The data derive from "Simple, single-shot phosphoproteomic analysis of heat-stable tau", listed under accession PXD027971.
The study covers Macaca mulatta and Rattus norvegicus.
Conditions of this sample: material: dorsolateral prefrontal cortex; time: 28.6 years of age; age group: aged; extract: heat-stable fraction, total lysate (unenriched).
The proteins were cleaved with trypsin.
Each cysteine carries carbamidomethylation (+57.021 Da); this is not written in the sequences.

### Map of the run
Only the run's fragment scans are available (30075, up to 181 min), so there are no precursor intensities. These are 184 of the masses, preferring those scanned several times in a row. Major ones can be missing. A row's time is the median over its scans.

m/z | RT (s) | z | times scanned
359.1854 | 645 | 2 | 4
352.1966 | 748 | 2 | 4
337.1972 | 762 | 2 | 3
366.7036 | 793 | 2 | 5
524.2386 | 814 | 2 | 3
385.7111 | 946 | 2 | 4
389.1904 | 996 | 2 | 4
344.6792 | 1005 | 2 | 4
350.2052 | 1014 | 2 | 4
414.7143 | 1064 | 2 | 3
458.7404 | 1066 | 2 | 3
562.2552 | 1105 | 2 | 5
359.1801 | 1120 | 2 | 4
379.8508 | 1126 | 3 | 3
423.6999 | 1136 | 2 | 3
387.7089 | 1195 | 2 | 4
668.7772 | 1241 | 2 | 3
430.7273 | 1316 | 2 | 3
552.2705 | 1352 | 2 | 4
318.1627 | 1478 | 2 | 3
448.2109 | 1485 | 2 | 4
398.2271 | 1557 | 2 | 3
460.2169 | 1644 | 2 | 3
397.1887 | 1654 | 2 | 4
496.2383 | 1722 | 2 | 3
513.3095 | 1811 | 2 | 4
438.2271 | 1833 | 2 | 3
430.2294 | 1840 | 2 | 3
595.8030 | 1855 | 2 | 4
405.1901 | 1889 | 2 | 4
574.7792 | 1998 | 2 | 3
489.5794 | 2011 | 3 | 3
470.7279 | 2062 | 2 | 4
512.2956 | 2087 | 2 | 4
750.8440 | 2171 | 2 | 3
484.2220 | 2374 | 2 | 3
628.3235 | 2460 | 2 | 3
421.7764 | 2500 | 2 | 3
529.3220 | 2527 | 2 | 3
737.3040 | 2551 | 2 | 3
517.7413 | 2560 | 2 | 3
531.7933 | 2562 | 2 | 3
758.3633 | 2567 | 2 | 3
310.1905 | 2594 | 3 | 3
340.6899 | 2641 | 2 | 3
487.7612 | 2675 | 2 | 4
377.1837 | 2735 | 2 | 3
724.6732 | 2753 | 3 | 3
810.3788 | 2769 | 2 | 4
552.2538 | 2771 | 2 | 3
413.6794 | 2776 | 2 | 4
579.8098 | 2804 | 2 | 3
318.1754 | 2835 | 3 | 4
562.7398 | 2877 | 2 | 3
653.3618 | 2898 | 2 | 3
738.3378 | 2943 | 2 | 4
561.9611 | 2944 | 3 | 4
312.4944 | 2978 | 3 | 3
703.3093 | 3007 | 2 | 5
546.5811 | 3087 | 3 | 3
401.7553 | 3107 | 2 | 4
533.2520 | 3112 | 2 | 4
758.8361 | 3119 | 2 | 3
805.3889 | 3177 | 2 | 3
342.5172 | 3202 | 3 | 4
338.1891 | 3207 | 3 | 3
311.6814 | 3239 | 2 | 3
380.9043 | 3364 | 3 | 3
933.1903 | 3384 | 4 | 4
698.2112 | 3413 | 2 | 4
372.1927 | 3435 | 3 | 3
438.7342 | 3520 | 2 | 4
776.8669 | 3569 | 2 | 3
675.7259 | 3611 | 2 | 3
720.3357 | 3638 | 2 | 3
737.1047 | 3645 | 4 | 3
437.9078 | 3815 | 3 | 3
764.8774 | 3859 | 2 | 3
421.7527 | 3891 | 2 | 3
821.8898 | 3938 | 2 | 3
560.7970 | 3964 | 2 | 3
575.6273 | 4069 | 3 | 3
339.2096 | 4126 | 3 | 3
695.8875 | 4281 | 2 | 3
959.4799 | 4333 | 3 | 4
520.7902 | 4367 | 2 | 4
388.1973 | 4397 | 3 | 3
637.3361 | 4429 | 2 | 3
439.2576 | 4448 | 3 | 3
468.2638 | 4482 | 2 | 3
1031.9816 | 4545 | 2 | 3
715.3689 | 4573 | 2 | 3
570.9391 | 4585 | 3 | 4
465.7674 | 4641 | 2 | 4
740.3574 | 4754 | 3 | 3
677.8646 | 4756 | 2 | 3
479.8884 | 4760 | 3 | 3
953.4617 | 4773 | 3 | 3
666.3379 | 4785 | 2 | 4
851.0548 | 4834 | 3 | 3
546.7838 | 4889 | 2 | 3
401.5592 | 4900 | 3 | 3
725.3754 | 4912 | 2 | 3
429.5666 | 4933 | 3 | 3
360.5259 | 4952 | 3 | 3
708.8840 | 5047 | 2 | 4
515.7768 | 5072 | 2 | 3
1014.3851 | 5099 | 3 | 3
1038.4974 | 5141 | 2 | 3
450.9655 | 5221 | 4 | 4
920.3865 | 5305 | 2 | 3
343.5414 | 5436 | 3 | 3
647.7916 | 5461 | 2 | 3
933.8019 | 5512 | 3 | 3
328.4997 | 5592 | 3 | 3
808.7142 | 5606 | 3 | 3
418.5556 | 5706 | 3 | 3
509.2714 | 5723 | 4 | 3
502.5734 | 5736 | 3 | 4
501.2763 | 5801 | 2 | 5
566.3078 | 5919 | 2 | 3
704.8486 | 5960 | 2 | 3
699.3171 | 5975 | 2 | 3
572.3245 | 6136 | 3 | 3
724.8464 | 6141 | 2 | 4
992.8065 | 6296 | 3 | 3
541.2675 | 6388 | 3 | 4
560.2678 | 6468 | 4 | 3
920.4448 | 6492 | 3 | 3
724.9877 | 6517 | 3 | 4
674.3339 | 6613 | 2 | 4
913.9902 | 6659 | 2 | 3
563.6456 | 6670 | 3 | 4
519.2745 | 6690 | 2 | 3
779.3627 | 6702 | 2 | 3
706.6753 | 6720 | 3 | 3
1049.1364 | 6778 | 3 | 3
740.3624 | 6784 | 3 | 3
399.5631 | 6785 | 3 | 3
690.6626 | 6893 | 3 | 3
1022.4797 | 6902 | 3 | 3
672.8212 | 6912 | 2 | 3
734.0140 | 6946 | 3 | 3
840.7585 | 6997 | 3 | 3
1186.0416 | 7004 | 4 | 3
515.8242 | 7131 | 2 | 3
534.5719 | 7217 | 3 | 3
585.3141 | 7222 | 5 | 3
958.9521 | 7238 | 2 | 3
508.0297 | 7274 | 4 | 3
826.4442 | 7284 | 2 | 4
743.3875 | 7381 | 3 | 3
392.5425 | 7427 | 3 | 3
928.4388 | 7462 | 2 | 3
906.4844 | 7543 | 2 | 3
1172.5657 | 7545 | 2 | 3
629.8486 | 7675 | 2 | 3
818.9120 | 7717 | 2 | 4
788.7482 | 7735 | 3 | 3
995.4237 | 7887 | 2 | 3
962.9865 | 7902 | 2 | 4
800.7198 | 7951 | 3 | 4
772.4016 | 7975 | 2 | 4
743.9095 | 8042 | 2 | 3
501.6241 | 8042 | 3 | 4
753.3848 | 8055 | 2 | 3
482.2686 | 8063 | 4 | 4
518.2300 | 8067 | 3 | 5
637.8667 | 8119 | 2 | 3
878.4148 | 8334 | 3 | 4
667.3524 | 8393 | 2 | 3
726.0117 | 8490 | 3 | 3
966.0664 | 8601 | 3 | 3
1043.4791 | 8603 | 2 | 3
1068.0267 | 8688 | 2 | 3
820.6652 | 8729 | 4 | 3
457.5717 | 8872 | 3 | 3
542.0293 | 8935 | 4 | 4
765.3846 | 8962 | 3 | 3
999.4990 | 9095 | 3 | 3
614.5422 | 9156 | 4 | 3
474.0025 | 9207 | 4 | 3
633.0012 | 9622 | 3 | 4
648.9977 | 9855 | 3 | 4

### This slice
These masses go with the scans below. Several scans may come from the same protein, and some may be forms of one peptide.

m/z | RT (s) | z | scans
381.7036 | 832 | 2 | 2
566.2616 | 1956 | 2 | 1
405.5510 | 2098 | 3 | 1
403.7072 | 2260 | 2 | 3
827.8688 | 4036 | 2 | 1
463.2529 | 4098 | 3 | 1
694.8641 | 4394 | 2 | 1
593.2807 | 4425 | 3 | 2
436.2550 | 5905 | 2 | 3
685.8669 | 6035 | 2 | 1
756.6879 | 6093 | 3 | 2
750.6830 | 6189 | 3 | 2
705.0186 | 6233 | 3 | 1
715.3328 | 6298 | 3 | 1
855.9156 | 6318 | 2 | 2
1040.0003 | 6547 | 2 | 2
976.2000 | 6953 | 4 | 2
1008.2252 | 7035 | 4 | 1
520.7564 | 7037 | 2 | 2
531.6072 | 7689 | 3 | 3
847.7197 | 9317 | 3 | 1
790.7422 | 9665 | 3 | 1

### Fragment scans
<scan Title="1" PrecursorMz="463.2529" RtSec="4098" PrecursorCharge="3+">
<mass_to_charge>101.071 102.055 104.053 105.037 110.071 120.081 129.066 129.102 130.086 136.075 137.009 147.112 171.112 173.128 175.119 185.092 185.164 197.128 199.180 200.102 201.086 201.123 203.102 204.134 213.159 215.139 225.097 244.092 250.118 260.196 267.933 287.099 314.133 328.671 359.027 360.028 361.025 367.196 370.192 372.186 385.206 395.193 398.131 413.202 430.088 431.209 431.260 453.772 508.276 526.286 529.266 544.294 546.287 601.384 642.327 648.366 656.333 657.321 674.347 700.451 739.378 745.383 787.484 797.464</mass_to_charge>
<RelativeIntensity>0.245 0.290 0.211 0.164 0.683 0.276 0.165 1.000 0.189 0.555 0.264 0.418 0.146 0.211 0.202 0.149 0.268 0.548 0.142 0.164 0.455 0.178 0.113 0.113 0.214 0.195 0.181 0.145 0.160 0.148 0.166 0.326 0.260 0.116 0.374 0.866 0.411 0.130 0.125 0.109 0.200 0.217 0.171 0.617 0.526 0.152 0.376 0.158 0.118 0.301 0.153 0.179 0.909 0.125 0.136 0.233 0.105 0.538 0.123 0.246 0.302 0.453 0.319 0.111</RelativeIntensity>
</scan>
Annotated peaks: 147.112 [y1], 260.196 [y2], 431.260 [y4], 546.287 [y5], 674.347 [y6], 745.383 [y7], 431.209 [b4], 544.294 [b5], 129.102 [y1-H2O], 130.086 [y1-NH3], 529.266 [y5-NH3], 656.333 [y6-H2O], 657.321 [y6-NH3], 328.671 [y6-H2O^2], 314.133 [b3-H2O], 413.202 [b4-H2O], 526.286 [b5-H2O], 102.055 [a1], 203.102 [a2], 287.099 [DGN internal], 101.071 [imm. Q]
Proposed peptide: ETTVLVAQDGNIK (99%)
Protein: Versican core protein (Fragments) (Vcan, Q9ERB4, Rattus norvegicus)

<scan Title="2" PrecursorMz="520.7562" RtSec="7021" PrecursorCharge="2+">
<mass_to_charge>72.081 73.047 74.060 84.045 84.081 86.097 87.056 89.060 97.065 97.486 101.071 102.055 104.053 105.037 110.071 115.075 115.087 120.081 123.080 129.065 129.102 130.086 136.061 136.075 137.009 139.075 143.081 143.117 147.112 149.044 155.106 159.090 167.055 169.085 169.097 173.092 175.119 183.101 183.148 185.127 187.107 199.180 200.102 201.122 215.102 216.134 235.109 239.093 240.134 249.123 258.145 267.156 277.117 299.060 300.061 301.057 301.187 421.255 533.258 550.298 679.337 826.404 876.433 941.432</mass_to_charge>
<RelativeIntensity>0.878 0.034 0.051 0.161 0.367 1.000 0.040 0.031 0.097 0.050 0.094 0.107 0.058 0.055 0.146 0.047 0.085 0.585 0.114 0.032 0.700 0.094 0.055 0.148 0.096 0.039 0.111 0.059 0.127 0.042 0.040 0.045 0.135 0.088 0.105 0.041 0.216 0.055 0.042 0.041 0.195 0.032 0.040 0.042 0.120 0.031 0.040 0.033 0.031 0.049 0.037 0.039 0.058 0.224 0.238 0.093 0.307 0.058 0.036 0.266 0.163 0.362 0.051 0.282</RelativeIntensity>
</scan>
Annotated peaks: 175.119 [y1], 421.255 [y3], 550.298 [y4], 679.337 [y5], 826.404 [y6], 941.432 [y7], 215.102 [b2], 187.107 [a2], 72.081 [imm. V], 84.045 [imm. E-H2O], 102.055 [imm. E], 120.081 [imm. F]
Proposed peptide: VDFEEFVR (99%)
Protein: Calcium-binding protein 1 (Cabp1, O88751, Rattus norvegicus)

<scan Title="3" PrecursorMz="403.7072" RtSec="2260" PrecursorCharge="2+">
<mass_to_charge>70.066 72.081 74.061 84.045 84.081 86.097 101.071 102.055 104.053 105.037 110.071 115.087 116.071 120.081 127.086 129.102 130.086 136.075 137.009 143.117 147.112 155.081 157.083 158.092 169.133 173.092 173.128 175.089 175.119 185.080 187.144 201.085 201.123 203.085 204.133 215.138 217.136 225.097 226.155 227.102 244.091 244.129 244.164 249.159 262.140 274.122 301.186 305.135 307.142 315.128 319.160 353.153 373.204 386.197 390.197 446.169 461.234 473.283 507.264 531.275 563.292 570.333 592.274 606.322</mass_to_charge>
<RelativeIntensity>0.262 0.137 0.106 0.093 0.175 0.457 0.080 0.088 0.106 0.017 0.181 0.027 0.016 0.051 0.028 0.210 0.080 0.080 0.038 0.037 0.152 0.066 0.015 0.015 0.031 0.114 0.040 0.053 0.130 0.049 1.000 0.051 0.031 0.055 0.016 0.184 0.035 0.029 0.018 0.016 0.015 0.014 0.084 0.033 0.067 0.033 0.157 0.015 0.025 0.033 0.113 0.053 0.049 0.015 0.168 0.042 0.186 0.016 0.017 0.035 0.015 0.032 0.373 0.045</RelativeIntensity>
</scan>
Annotated peaks: 147.112 [y1], 262.140 [y2], 319.160 [y3], 390.197 [y4], 461.234 [y5], 592.274 [y6], 215.138 [b2], 129.102 [y1-H2O], 130.086 [y1-NH3], 244.129 [y2-H2O], 74.061 [a1], 187.144 [a2], 175.089 [MA-CO internal], 203.085 [MA internal], 244.091 [AGD internal], 274.122 [MAA internal], 315.128 [AAGD internal], 84.081 [imm. K-NH3], 86.097 [imm. L/I], 104.053 [imm. M]
Proposed peptide: TLMAAGDK (99%)
Protein: Parvalbumin (EGK_02999, A0A8J8YLY9)

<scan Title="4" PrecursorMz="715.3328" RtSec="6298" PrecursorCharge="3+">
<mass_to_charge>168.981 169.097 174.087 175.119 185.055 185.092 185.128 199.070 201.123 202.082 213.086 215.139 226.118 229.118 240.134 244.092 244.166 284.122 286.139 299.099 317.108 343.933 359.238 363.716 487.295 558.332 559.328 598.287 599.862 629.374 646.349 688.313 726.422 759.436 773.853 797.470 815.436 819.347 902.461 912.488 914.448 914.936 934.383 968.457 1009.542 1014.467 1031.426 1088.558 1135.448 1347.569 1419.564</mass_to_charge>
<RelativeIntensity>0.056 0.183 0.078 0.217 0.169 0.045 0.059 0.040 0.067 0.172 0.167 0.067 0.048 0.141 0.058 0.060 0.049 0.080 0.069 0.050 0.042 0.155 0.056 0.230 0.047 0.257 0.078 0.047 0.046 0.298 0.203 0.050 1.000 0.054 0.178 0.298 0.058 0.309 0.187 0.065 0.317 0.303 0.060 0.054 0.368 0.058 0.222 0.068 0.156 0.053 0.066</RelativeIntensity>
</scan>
Annotated peaks: nothing assigned
Proposed peptide: unknown

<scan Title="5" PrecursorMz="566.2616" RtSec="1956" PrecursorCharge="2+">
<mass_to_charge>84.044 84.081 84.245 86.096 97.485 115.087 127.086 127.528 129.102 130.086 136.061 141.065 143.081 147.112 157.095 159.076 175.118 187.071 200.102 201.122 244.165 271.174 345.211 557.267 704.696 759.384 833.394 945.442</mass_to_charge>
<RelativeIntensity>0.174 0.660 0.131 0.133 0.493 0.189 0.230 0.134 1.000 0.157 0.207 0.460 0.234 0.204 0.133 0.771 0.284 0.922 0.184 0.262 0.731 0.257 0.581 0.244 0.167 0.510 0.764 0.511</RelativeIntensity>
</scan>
Annotated peaks: 147.112 [y1], 244.165 [y2], 345.211 [y3], 759.384 [y7], 945.442 [y9], 187.071 [b2], 129.102 [y1-H2O], 130.086 [y1-NH3], 159.076 [a2], 201.122 [VT internal], 84.044 [imm. E-H2O], 84.081 [imm. K-NH3]
Proposed peptide: GEGEDEAVTPK (99%)
Protein: Reticulon (RTN1, F7HG99)

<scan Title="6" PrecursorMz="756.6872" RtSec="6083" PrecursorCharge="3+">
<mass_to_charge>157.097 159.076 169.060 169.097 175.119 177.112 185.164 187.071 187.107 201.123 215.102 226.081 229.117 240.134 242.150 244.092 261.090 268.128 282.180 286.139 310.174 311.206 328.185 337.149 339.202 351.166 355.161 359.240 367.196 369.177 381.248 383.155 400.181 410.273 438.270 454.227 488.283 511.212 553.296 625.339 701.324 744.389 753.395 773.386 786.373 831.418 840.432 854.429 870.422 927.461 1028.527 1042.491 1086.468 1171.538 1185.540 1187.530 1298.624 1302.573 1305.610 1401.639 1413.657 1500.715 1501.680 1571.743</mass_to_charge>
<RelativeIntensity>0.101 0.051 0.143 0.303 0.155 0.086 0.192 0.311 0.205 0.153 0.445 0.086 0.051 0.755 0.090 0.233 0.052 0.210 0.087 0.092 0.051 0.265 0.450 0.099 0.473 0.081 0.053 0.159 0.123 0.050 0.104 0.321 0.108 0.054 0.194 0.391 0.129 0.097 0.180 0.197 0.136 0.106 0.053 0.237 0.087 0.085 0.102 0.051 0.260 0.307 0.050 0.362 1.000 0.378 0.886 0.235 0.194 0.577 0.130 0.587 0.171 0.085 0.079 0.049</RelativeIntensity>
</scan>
Annotated peaks: 175.119 [y1], 359.240 [y3], 488.283 [y4], 625.339 [y5], 753.395 [y6], 840.432 [y7], 927.461 [y8], 1042.491 [y9], 1171.538 [y10], 1302.573 [y11], 1401.639 [y12], 701.324 [y12^2], 1500.715 [y13], 1571.743 [y14], 786.373 [y14^2], 870.422 [y16^2], 187.071 [b2], 286.139 [b3], 169.060 [b2-H2O], 268.128 [b3-H2O], 383.155 [b4-H2O], 511.212 [b5-H2O], 159.076 [a2], 240.134 [PAA internal], 242.150 [AAV internal], 339.202 [PAAV internal], 400.181 [GVDQ internal], 438.270 [PAAVV internal]
Proposed peptide: EGVDQPAAVVMEDSSQHEALR (99%)
Protein: Leucine zipper protein 1 (LUZP1, A0A1D5Q724)

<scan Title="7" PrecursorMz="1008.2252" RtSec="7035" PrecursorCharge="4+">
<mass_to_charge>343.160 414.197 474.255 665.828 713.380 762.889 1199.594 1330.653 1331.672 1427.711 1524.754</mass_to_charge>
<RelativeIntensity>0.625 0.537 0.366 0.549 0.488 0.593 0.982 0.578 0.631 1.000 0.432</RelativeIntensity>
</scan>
Annotated peaks: 713.380 [y6], 1330.653 [y11], 665.828 [y11^2], 1427.711 [y12], 1524.754 [y13], 762.889 [y13^2], 343.160 [b4], 414.197 [b5]
Proposed peptide: AAEAAASAYYNPGNPHNVYMPTSQPPPPPYYPPEDKK (60%)
Protein: WW domain-binding protein 2 (Wbp2, Q8R478, Rattus norvegicus), if the peptide is right

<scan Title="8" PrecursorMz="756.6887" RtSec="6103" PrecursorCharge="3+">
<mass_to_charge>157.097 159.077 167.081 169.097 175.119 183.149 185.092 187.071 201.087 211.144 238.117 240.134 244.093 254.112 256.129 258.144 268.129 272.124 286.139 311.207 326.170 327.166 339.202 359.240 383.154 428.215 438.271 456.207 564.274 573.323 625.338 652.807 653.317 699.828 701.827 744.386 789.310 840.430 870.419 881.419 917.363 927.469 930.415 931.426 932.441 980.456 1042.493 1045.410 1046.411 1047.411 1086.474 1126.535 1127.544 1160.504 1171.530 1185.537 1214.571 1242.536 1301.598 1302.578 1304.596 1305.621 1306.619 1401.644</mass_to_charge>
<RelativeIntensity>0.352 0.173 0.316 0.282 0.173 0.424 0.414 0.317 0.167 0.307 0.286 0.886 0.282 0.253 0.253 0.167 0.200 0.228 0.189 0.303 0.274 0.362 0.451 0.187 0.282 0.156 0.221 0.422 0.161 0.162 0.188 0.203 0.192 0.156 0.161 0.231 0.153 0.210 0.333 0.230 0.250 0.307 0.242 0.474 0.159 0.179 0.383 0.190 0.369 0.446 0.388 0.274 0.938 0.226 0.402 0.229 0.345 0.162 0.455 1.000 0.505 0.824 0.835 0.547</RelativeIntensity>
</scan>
The same precursor as scan 6 and at about the same time. The peaks in common include scan 6's y5, y7, y8, y9, y10, y11, y12 and y16^2.
Annotated peaks: 175.119 [y1], 359.240 [y3], 625.338 [y5], 840.430 [y7], 927.469 [y8], 1042.493 [y9], 1171.530 [y10], 1302.578 [y11], 1401.644 [y12], 870.419 [y16^2], 187.071 [b2], 286.139 [b3], 268.129 [b3-H2O], 383.154 [b4-H2O], 159.077 [a2], 258.144 [a3], 240.134 [PAA internal], 272.124 [GVD internal], 339.202 [PAAV internal], 438.271 [PAAVV internal]
Proposed peptide: EGVDQPAAVVMEDSSQHEALR (99%)
Protein: Leucine zipper protein 1 (LUZP1, A0A1D5Q724)

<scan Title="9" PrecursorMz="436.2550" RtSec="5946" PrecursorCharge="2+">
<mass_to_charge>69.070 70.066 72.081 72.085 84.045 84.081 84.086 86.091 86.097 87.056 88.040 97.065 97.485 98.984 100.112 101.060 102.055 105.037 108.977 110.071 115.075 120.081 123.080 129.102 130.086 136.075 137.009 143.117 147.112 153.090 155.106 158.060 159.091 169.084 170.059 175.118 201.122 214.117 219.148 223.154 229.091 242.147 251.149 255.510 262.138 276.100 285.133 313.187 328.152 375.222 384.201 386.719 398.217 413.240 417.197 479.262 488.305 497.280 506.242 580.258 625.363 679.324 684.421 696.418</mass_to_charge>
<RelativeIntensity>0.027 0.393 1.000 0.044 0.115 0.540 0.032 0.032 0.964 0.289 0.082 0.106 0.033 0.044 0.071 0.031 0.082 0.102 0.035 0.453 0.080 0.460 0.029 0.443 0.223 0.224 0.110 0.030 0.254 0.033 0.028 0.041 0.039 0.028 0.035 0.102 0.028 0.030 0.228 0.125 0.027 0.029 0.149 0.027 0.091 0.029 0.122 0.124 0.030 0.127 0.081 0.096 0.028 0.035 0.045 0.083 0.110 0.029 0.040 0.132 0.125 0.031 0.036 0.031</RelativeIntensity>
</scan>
Annotated peaks: 147.112 [y1], 262.138 [y2], 375.222 [y3], 488.305 [y4], 625.363 [y5], 313.187 [y5^2], 386.719 [y6^2], 384.201 [b3], 497.280 [b4], 129.102 [y1-H2O], 130.086 [y1-NH3], 219.148 [a2], 223.154 [HI-CO internal], 251.149 [HI internal], 285.133 [FH internal], 398.217 [FHI internal], 479.262 [HILD internal], 72.081 [imm. V], 84.081 [imm. K-NH3], 86.097 [imm. L/I], 88.040 [imm. D], 110.071 [imm. H], 120.081 [imm. F]
Proposed peptide: VFHILDK (99%)
Protein: Parvalbumin (EGK_02999, A0A8J8YLY9)

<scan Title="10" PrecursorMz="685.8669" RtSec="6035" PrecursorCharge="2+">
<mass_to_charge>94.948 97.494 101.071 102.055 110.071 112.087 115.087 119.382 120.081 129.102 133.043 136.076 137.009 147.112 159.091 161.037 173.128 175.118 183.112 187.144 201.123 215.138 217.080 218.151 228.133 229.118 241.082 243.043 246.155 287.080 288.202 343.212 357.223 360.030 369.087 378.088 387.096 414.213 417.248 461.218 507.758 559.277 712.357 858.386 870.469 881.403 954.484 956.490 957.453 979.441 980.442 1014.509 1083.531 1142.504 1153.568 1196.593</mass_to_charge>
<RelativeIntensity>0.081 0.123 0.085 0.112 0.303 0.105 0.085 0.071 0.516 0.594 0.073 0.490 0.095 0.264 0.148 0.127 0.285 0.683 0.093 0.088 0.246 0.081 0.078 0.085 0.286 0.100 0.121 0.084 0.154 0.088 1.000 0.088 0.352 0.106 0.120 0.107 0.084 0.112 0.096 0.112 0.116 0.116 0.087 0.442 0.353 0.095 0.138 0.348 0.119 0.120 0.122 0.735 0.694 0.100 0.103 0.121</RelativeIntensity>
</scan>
Annotated peaks: 175.118 [y1], 288.202 [y2], 417.248 [y3], 1014.509 [y8], 507.758 [y8^2], 201.123 [b2], 357.223 [b3], 712.357 [b6], 954.484 [b8], 1083.531 [b9], 1153.568 [y9-NH3], 183.112 [b2-H2O], 173.128 [a2], 102.055 [imm. E], 112.087 [imm. R-NH3]
Proposed peptide: SLRPEEIEELR (99%)
Protein: Calcium-binding protein 1 (Cabp1, O88751, Rattus norvegicus)

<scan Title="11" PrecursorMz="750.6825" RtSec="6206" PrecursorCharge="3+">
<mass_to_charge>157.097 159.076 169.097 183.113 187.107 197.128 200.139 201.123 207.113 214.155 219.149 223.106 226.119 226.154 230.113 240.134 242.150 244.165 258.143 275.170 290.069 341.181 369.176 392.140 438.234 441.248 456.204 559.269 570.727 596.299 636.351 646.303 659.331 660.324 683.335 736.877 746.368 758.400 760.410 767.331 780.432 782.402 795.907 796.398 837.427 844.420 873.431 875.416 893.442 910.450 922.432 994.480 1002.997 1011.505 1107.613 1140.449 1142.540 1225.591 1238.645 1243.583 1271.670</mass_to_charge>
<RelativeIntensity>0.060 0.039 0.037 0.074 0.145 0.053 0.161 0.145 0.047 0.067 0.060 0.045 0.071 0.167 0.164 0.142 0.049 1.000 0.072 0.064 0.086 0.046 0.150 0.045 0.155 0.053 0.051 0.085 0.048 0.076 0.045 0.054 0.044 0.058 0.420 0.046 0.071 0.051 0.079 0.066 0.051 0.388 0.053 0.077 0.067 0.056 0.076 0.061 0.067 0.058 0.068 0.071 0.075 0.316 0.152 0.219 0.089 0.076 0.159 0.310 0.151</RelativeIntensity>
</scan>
Annotated peaks: nothing assigned
Proposed peptide: none found

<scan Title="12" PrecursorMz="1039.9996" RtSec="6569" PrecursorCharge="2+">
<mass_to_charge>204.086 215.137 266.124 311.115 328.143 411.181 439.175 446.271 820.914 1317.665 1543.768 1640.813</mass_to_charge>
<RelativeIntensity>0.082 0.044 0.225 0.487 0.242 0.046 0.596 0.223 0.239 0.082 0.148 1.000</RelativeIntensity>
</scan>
Annotated peaks: 446.271 [y4], 1317.665 [y15], 1543.768 [y17], 1640.813 [y18], 820.914 [y18^2], 311.115 [b2], 439.175 [b3], 411.181 [a3], 266.124 [HQ internal]
Proposed peptide: [Acetyl]-MHQPPESTAAAAAAAADISAR (90%)
Protein: TSC22 domain family protein 1 (TSC22D1, A0A1D5RDM4)

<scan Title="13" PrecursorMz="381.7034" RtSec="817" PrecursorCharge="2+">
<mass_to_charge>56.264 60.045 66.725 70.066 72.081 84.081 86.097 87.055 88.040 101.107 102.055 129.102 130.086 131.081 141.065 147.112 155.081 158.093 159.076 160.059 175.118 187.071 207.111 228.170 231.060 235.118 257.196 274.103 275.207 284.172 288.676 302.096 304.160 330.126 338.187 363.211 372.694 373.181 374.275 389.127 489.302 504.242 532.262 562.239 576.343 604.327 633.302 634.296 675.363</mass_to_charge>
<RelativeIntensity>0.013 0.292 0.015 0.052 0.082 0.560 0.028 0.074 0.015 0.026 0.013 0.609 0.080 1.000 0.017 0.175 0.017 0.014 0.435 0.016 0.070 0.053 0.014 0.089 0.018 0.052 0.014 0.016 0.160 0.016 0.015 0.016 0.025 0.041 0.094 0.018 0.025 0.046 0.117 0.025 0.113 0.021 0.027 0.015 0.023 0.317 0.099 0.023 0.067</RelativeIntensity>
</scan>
Annotated peaks: 147.112 [y1], 275.207 [y2], 374.275 [y3], 489.302 [y4], 604.327 [y5], 675.363 [y6], 338.187 [y6^2], 159.076 [b2], 274.103 [b3], 389.127 [b4], 129.102 [y1-H2O], 130.086 [y1-NH3], 257.196 [y2-H2O], 141.065 [b2-H2O], 60.045 [a1], 131.081 [a2], 372.694 [parent-H2O^2], 187.071 [AD internal], 228.170 [VK internal], 231.060 [DD internal], 302.096 [ADD internal], 330.126 [DDV internal], 72.081 [imm. V], 84.081 [imm. K-NH3], 88.040 [imm. D], 101.107 [imm. K]
Proposed peptide: SADDVKK (99%)
Protein: Parvalbumin (EGK_02999, A0A8J8YLY9)

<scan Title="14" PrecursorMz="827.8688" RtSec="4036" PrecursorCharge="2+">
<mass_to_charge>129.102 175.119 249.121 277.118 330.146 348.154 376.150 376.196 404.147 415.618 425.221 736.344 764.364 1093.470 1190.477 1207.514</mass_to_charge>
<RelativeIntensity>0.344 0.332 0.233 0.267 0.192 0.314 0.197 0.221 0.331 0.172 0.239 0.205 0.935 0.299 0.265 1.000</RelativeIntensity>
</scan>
Annotated peaks: 175.119 [y1], 376.196 [y3], 736.344 [y6], 1093.470 [y9], 1207.514 [y10], 277.118 [b2], 348.154 [b3], 1190.477 [y10-NH3], 330.146 [b3-H2O], 249.121 [a2]
Proposed peptide: EFAVNNENCSLSNR isolated at M+1 (99%)
Protein: Leucine zipper protein 1 (LUZP1, A0A1D5Q724)

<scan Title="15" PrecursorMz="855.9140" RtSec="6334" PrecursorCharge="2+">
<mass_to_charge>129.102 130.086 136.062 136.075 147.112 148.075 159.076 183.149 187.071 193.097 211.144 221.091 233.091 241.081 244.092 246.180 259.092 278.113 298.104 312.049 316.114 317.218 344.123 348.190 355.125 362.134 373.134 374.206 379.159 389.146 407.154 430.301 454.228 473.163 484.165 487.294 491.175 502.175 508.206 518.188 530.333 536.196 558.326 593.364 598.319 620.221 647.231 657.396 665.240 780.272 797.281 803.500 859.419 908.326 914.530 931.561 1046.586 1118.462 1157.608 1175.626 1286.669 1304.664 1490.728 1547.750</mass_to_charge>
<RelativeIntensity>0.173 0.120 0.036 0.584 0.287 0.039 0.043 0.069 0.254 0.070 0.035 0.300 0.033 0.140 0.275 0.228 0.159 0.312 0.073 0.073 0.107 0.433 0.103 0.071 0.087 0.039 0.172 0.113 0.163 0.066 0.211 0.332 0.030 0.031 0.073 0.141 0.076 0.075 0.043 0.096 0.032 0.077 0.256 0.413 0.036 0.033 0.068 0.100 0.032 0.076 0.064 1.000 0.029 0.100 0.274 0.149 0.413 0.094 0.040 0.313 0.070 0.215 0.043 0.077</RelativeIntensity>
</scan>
Annotated peaks: 147.112 [y1], 246.180 [y2], 317.218 [y3], 430.301 [y4], 593.364 [y5], 803.500 [y7], 931.561 [y8], 1046.586 [y9], 1175.626 [y10], 1304.664 [y11], 1490.728 [y13], 1547.750 [y14], 221.091 [b2], 278.113 [b3], 407.154 [b4], 536.196 [b5], 665.240 [b6], 780.272 [b7], 908.326 [b8], 1118.462 [b10], 129.102 [y1-H2O], 130.086 [y1-NH3], 914.530 [y8-NH3], 1157.608 [y10-H2O], 1286.669 [y11-H2O], 389.146 [b4-H2O], 518.188 [b5-H2O], 647.231 [b6-H2O], 193.097 [a2], 379.159 [a4], 508.206 [a5], 159.076 [GE-CO internal], 183.149 [PI-CO internal], 187.071 [GE internal], 211.144 [PI internal], 241.081 [EE-H2O internal], 244.092 [DQ internal], 259.092 [EE internal], 298.104 [GEE-H2O internal], 316.114 [GEE internal], 348.190 [YLA internal], 355.125 [EDQ-H2O internal], 373.134 [EDQ internal], 374.206 [PIY internal], 454.228 [DQPI internal], 502.175 [EEDQ internal], 558.326 [PIYLA internal], 657.396 [PIYLAV internal], 136.075 [imm. Y]
Proposed peptide: YGGEEEDQPIYLAVK (99%)
Protein: Neudesin (NENF, F6UN10)

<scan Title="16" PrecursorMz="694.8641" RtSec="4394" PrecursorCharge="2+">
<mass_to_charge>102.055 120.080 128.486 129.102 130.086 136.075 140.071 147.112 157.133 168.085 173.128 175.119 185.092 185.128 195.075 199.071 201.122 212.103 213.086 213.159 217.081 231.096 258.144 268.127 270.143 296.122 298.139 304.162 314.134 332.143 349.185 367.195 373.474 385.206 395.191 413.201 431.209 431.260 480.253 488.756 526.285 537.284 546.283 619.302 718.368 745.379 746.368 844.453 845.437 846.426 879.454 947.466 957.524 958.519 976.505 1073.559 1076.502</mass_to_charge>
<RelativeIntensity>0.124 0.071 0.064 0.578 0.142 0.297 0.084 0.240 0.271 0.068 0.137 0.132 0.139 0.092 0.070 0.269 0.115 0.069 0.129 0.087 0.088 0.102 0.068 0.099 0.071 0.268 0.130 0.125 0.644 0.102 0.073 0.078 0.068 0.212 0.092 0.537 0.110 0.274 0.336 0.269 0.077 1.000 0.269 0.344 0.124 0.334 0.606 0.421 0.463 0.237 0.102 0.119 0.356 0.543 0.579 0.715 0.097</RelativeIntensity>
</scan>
Relative to scan 1, the neutral mass is about 0.98 Da heavier. The peaks in common include that scan's b4, y1, y4 and y5. Moved by the same mass: scan 1's y7 to 746.368.
Annotated peaks: 147.112 [y1], 431.260 [y4], 546.283 [y5], 746.368 [y7], 845.437 [y8], 958.519 [y9], 231.096 [b2], 332.143 [b3], 431.209 [b4], 129.102 [y1-H2O], 130.086 [y1-NH3], 213.086 [b2-H2O], 314.134 [b3-H2O], 413.201 [b4-H2O], 526.285 [b5-H2O], 102.055 [a1]
Proposed peptide: ETTVLVAQ[Deamidated]DGNIK (95%)
Protein: Versican core protein (Fragments) (Vcan, Q9ERB4, Rattus norvegicus)

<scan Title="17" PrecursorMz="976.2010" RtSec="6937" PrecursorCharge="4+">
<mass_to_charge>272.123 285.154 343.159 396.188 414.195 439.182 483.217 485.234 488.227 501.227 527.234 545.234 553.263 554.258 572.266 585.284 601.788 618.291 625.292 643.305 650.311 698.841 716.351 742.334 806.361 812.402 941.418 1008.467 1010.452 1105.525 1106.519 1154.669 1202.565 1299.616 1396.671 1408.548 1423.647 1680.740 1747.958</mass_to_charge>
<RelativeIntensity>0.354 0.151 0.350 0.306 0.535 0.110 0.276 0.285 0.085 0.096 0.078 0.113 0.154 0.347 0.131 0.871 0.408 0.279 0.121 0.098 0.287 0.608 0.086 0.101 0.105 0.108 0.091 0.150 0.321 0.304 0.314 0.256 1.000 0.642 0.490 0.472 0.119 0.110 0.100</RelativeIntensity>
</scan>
Annotated peaks: 488.227 [y4], 585.284 [y5], 1008.467 [y8], 1105.525 [y9], 553.263 [y9^2], 1202.565 [y10], 601.788 [y10^2], 1299.616 [y11], 650.311 [y11^2], 1396.671 [y12], 698.841 [y12^2], 272.123 [b3], 343.159 [b4], 414.195 [b5], 485.234 [b6], 572.266 [b7], 643.305 [b8], 806.361 [b9], 396.188 [b5-H2O], 554.258 [b7-H2O], 625.292 [b8-H2O], 439.182 [PPED internal], 618.291 [PPPYY internal], 742.334 [PHNVYM internal], 1106.519 [y9 iso1]
Proposed peptide: AAEAAASAYYNPGNPHNVYMPTSQPPPPPYYPPEDK (90%)
Protein: WW domain-binding protein 2 (Wbp2, Q8R478, Rattus norvegicus)

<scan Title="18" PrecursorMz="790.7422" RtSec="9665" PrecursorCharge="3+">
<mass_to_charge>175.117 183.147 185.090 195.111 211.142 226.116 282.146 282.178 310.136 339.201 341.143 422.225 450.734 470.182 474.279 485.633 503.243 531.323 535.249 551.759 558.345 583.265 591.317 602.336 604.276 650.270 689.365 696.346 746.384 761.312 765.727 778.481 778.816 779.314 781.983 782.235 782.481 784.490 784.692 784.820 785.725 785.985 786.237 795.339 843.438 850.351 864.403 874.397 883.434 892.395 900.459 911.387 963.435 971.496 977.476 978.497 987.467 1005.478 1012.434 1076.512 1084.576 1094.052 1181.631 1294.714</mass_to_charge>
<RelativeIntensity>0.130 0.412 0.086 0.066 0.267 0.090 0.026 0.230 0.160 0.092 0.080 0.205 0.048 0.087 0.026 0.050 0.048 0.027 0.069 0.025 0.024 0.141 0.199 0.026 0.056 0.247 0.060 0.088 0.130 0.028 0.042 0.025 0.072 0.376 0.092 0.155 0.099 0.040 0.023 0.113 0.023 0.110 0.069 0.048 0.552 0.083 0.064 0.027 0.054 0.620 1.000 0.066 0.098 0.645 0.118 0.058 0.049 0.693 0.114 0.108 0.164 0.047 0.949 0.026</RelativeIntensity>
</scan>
Annotated peaks: 175.117 [y1], 474.279 [y3], 602.336 [y4], 689.365 [y5], 746.384 [y6], 843.438 [y7], 422.225 [y7^2], 900.459 [y8], 450.734 [y8^2], 971.496 [y9], 1084.576 [y10], 1181.631 [y11], 591.317 [y11^2], 1294.714 [y12], 185.090 [b2], 883.434 [y8-NH3], 183.147 [LP-CO internal], 195.111 [PP internal], 211.142 [LP internal], 226.116 [PQ internal], 282.178 [PLA internal], 310.136 [PPD internal], 339.201 [PLAG internal], 341.143 [DPQ internal], 470.182 [PQDE internal], 535.249 [PPDPQ internal], 583.265 [PQDEL internal], 650.270 [PPDPQD internal], 696.346 [PQDELL internal]
Proposed peptide: [Acetyl]-AAPPDPQDELLPLAGPGSQWLR (99%)
Protein: Reticulon (RTN1, F7HG99)

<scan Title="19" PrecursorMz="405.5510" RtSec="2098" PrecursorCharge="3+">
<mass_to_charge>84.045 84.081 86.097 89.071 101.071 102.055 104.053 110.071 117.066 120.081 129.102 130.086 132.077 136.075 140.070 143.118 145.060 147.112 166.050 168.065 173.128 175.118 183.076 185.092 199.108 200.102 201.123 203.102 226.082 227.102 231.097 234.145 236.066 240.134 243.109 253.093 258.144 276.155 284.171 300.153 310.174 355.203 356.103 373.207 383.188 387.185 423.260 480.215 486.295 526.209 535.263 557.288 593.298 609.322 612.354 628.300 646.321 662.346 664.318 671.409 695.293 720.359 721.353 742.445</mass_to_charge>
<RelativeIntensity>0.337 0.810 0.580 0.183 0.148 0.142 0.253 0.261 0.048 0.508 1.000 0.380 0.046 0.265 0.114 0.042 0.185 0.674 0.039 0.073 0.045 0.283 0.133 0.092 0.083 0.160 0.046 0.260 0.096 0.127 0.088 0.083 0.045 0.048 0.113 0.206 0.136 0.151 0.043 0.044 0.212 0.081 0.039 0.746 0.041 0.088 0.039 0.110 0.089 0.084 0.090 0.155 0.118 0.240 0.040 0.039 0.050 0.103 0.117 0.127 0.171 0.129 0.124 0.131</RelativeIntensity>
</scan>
Annotated peaks: 147.112 [y1], 276.155 [y2], 373.207 [y3], 486.295 [y4], 671.409 [y6], 742.445 [y7], 231.097 [b2], 129.102 [y1-H2O], 130.086 [y1-NH3], 258.144 [y2-H2O], 203.102 [a2], 84.045 [imm. E-H2O], 84.081 [imm. K-NH3], 86.097 [imm. L/I], 101.071 [imm. Q], 102.055 [imm. E]
Proposed peptide: TENQAGKIPEK (99%)
Protein: Secretogranin-3 (EGK_17495, A0A8J8YHC9)

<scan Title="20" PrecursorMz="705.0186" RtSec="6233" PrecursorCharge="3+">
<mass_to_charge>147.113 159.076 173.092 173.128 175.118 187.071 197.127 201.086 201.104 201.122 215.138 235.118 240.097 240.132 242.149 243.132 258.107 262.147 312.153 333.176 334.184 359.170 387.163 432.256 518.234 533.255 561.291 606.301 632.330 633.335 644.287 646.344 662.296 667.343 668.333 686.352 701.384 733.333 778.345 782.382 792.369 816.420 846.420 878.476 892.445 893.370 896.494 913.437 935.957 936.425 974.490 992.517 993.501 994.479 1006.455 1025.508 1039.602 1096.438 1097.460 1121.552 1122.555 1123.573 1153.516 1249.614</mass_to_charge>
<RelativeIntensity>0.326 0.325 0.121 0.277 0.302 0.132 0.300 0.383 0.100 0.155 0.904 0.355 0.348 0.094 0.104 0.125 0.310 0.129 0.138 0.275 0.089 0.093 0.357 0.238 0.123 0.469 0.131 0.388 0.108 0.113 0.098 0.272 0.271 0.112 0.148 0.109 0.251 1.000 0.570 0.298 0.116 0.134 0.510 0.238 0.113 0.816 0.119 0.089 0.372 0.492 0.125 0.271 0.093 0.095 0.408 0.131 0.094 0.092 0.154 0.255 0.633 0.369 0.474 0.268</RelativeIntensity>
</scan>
Annotated peaks: 147.113 [y1], 333.176 [y3], 533.255 [y5], 662.296 [y6], 733.333 [y7], 846.420 [y8], 974.490 [y9], 892.445 [y16^2], 935.957 [y17^2], 992.517 [y18^2], 243.132 [b2], 686.352 [b6], 896.494 [b8], 644.287 [y6-H2O], 312.153 [b3-H2O], 668.333 [b6-H2O], 878.476 [b8-H2O], 993.501 [b9-NH3], 1121.552 [b10-H2O], 1122.555 [b10-NH3], 561.291 [b10-H2O^2], 1249.614 [b11-H2O], 782.382 [b14-NH3^2], 215.138 [a2], 159.076 [SA internal], 173.092 [AE-CO internal], 173.128 [LS-CO internal], 187.071 [AD internal], 201.086 [AE internal], 201.122 [LS internal], 242.149 [QI internal]
Proposed peptide: ELSAERPLNEQIAEAEADK (99%)
Protein: Secretogranin-3 (EGK_17495, A0A8J8YHC9)
Likely also present: EQFLDGDGWTSR [z=2] - 175.118 [y1], 258.107 [b2], 606.301 [y5], 778.345 [y7], 893.370 [y8], 1006.455 [y9]

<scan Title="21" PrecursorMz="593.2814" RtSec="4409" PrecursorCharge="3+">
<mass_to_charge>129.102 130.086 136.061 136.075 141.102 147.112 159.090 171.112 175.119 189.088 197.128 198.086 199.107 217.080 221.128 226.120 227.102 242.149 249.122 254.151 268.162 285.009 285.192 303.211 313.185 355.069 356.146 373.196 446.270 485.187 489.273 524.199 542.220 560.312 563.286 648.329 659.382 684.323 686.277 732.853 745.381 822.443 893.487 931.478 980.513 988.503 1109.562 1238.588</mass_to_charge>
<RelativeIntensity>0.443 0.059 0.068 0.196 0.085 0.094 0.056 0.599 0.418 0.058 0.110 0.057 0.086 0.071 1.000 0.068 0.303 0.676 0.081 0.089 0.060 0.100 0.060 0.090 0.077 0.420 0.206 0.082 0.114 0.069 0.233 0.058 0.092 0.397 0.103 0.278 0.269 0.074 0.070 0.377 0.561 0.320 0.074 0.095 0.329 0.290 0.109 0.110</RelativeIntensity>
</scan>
Annotated peaks: 175.119 [y1], 446.270 [y4], 648.329 [y6], 745.381 [y7], 373.196 [y7^2], 931.478 [y9], 988.503 [y10], 563.286 [y11^2], 249.122 [b2], 221.128 [a2]
Proposed peptide: TFSDTTHGSVPSDTLGR (99%)
Protein: Leucine zipper protein 1 (LUZP1, A0A1D5Q724)
Likely also present: LGAAPEEESAYVAGEKR [z=3] - 171.112 [b2], 242.149 [b3], 303.211 [y2], 313.185 [b4], 489.273 [y4], 560.312 [y5], 659.382 [y6], 822.443 [y7], 980.513 [y9], 1109.562 [y10], 1238.588 [y11]

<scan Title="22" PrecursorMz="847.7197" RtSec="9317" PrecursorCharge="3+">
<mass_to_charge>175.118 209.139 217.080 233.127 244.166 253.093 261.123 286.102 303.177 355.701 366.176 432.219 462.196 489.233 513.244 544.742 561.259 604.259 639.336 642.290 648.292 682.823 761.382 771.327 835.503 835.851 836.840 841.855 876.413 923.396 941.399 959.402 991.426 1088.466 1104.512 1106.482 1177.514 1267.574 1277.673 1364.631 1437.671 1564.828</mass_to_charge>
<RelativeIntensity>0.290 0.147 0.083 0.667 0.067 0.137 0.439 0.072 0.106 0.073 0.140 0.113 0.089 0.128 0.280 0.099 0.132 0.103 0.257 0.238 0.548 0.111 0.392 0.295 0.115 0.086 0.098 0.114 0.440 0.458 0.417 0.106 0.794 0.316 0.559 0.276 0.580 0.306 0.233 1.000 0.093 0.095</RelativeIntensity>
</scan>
Annotated peaks: 175.118 [y1], 303.177 [y2], 432.219 [y3], 561.259 [y4], 648.292 [y5], 761.382 [y6], 876.413 [y7], 991.426 [y8], 1104.512 [y9], 1267.574 [y10], 1364.631 [y11], 682.823 [y11^2], 253.093 [b2], 366.176 [b3], 513.244 [b4], 642.290 [b5], 771.327 [b6], 959.402 [b8], 1106.482 [b9], 1177.514 [b10], 941.399 [b8-H2O], 1088.466 [b9-H2O], 544.742 [b9-H2O^2], 217.080 [ES internal], 233.127 [PY-CO internal], 261.123 [PY internal], 489.233 [PYID internal], 604.259 [PYIDD internal]
Proposed peptide: DHLFEESTFAPYIDDLSEEQR (99%)
Protein: Reticulon (RTN1, F7HG99)

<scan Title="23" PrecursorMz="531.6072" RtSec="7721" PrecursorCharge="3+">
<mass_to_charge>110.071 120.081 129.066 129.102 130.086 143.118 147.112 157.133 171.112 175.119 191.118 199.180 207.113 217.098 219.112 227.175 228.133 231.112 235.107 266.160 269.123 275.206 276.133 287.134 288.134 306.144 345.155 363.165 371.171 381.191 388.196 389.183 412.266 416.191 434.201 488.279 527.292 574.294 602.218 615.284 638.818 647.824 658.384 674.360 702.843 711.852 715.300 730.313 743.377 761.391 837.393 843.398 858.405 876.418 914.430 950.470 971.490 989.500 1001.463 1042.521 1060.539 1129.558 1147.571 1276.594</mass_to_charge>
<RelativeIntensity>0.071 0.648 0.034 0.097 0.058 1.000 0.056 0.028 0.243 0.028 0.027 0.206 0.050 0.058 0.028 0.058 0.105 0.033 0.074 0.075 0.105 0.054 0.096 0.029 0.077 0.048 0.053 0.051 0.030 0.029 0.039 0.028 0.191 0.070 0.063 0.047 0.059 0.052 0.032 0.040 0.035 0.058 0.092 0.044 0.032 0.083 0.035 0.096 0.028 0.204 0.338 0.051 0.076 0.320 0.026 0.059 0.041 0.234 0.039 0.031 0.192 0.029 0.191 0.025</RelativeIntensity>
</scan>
Annotated peaks: 147.112 [y1], 275.206 [y2], 412.266 [y3], 527.292 [y4], 674.360 [y5], 761.391 [y6], 876.418 [y7], 989.500 [y8], 1060.539 [y9], 1147.571 [y10], 574.294 [y10^2], 647.824 [y11^2], 711.852 [y13^2], 171.112 [b2], 228.133 [b3], 129.102 [y1-H2O], 130.086 [y1-NH3], 743.377 [y6-H2O], 858.405 [y7-H2O], 971.490 [y8-H2O], 1042.521 [y9-H2O], 1129.558 [y10-H2O], 638.818 [y11-H2O^2], 702.843 [y13-H2O^2], 143.118 [a2], 129.066 [GA internal], 191.118 [AF-CO internal], 207.113 [FS-CO internal], 217.098 [FS-H2O internal], 219.112 [AF internal], 235.107 [FS internal], 266.160 [HK internal], 276.133 [GAF internal], 288.134 [AFS-H2O internal], 306.144 [AFS internal], 363.165 [GAFS internal], 110.071 [imm. H], 120.081 [imm. F]
Proposed peptide: AVGAFSAIDSFDHKK (99%)
Protein: Parvalbumin (EGK_02999, A0A8J8YLY9)

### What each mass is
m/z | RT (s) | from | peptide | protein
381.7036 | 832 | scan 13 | SADDVKK | Parvalbumin (A0A8J8YLY9)
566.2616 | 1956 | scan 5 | GEGEDEAVTPK | RTN1
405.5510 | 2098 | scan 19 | TENQAGKIPEK | Secretogranin-3 (A0A8J8YHC9)
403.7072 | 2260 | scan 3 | TLMAAGDK | Parvalbumin (A0A8J8YLY9)
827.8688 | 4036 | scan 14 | EFAVNNENCSLSNR isolated at M+1 | LUZP1
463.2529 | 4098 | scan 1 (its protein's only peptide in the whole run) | ETTVLVAQDGNIK | Vcan (rests on one peptide)
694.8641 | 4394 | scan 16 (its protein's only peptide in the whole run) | ETTVLVAQ[Deamidated]DGNIK | Vcan (rests on one peptide)
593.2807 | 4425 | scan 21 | TFSDTTHGSVPSDTLGR | LUZP1
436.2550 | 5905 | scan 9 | VFHILDK | Parvalbumin (A0A8J8YLY9)
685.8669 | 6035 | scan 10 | SLRPEEIEELR | Cabp1
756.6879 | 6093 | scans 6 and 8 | EGVDQPAAVVMEDSSQHEALR | LUZP1
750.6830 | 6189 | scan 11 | unlabelled | -
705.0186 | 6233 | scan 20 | ELSAERPLNEQIAEAEADK | Secretogranin-3 (A0A8J8YHC9)
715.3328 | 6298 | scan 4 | unlabelled | -
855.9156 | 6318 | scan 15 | YGGEEEDQPIYLAVK | NENF
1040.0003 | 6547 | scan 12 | [Acetyl]-MHQPPESTAAAAAAAADISAR | TSC22D1
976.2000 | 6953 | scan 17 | AAEAAASAYYNPGNPHNVYMPTSQPPPPPYYPPEDK | Wbp2
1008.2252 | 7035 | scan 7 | AAEAAASAYYNPGNPHNVYMPTSQPPPPPYYPPEDKK (uncertain) | Wbp2, if the peptide is right
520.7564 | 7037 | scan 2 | VDFEEFVR | Cabp1
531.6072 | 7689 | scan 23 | AVGAFSAIDSFDHKK | Parvalbumin (A0A8J8YLY9)
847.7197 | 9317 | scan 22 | DHLFEESTFAPYIDDLSEEQR | RTN1
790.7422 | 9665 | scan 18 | [Acetyl]-AAPPDPQDELLPLAGPGSQWLR | RTN1

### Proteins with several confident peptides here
- Scans 2 and 10: 2 peptides of Calcium-binding protein 1 (Cabp1, O88751, Rattus norvegicus). These scans cover residues 149-159 and 287-294 of its 298 residues.
- Scans 3, 9, 13 and 23: 4 peptides of Parvalbumin (EGK_02999, A0A8J8YLY9). These scans cover residues 15-29, 40-53 and 85-92 of its 110 residues.
- Scans 5, 18 and 22: 3 peptides of Reticulon (RTN1, F7HG99). These scans cover residues 2-23, 26-36 and 252-272 of its 774 residues.
- Scans 6, 8, 14 and 21: 3 peptides of Leucine zipper protein 1 (LUZP1, A0A1D5Q724). These scans cover residues 406-419, 510-526 and 625-645 of its 1075 residues.
- Scans 19 and 20: 2 peptides of Secretogranin-3 (EGK_17495, A0A8J8YHC9). These scans cover residues 35-53 and 219-229 of its 468 residues.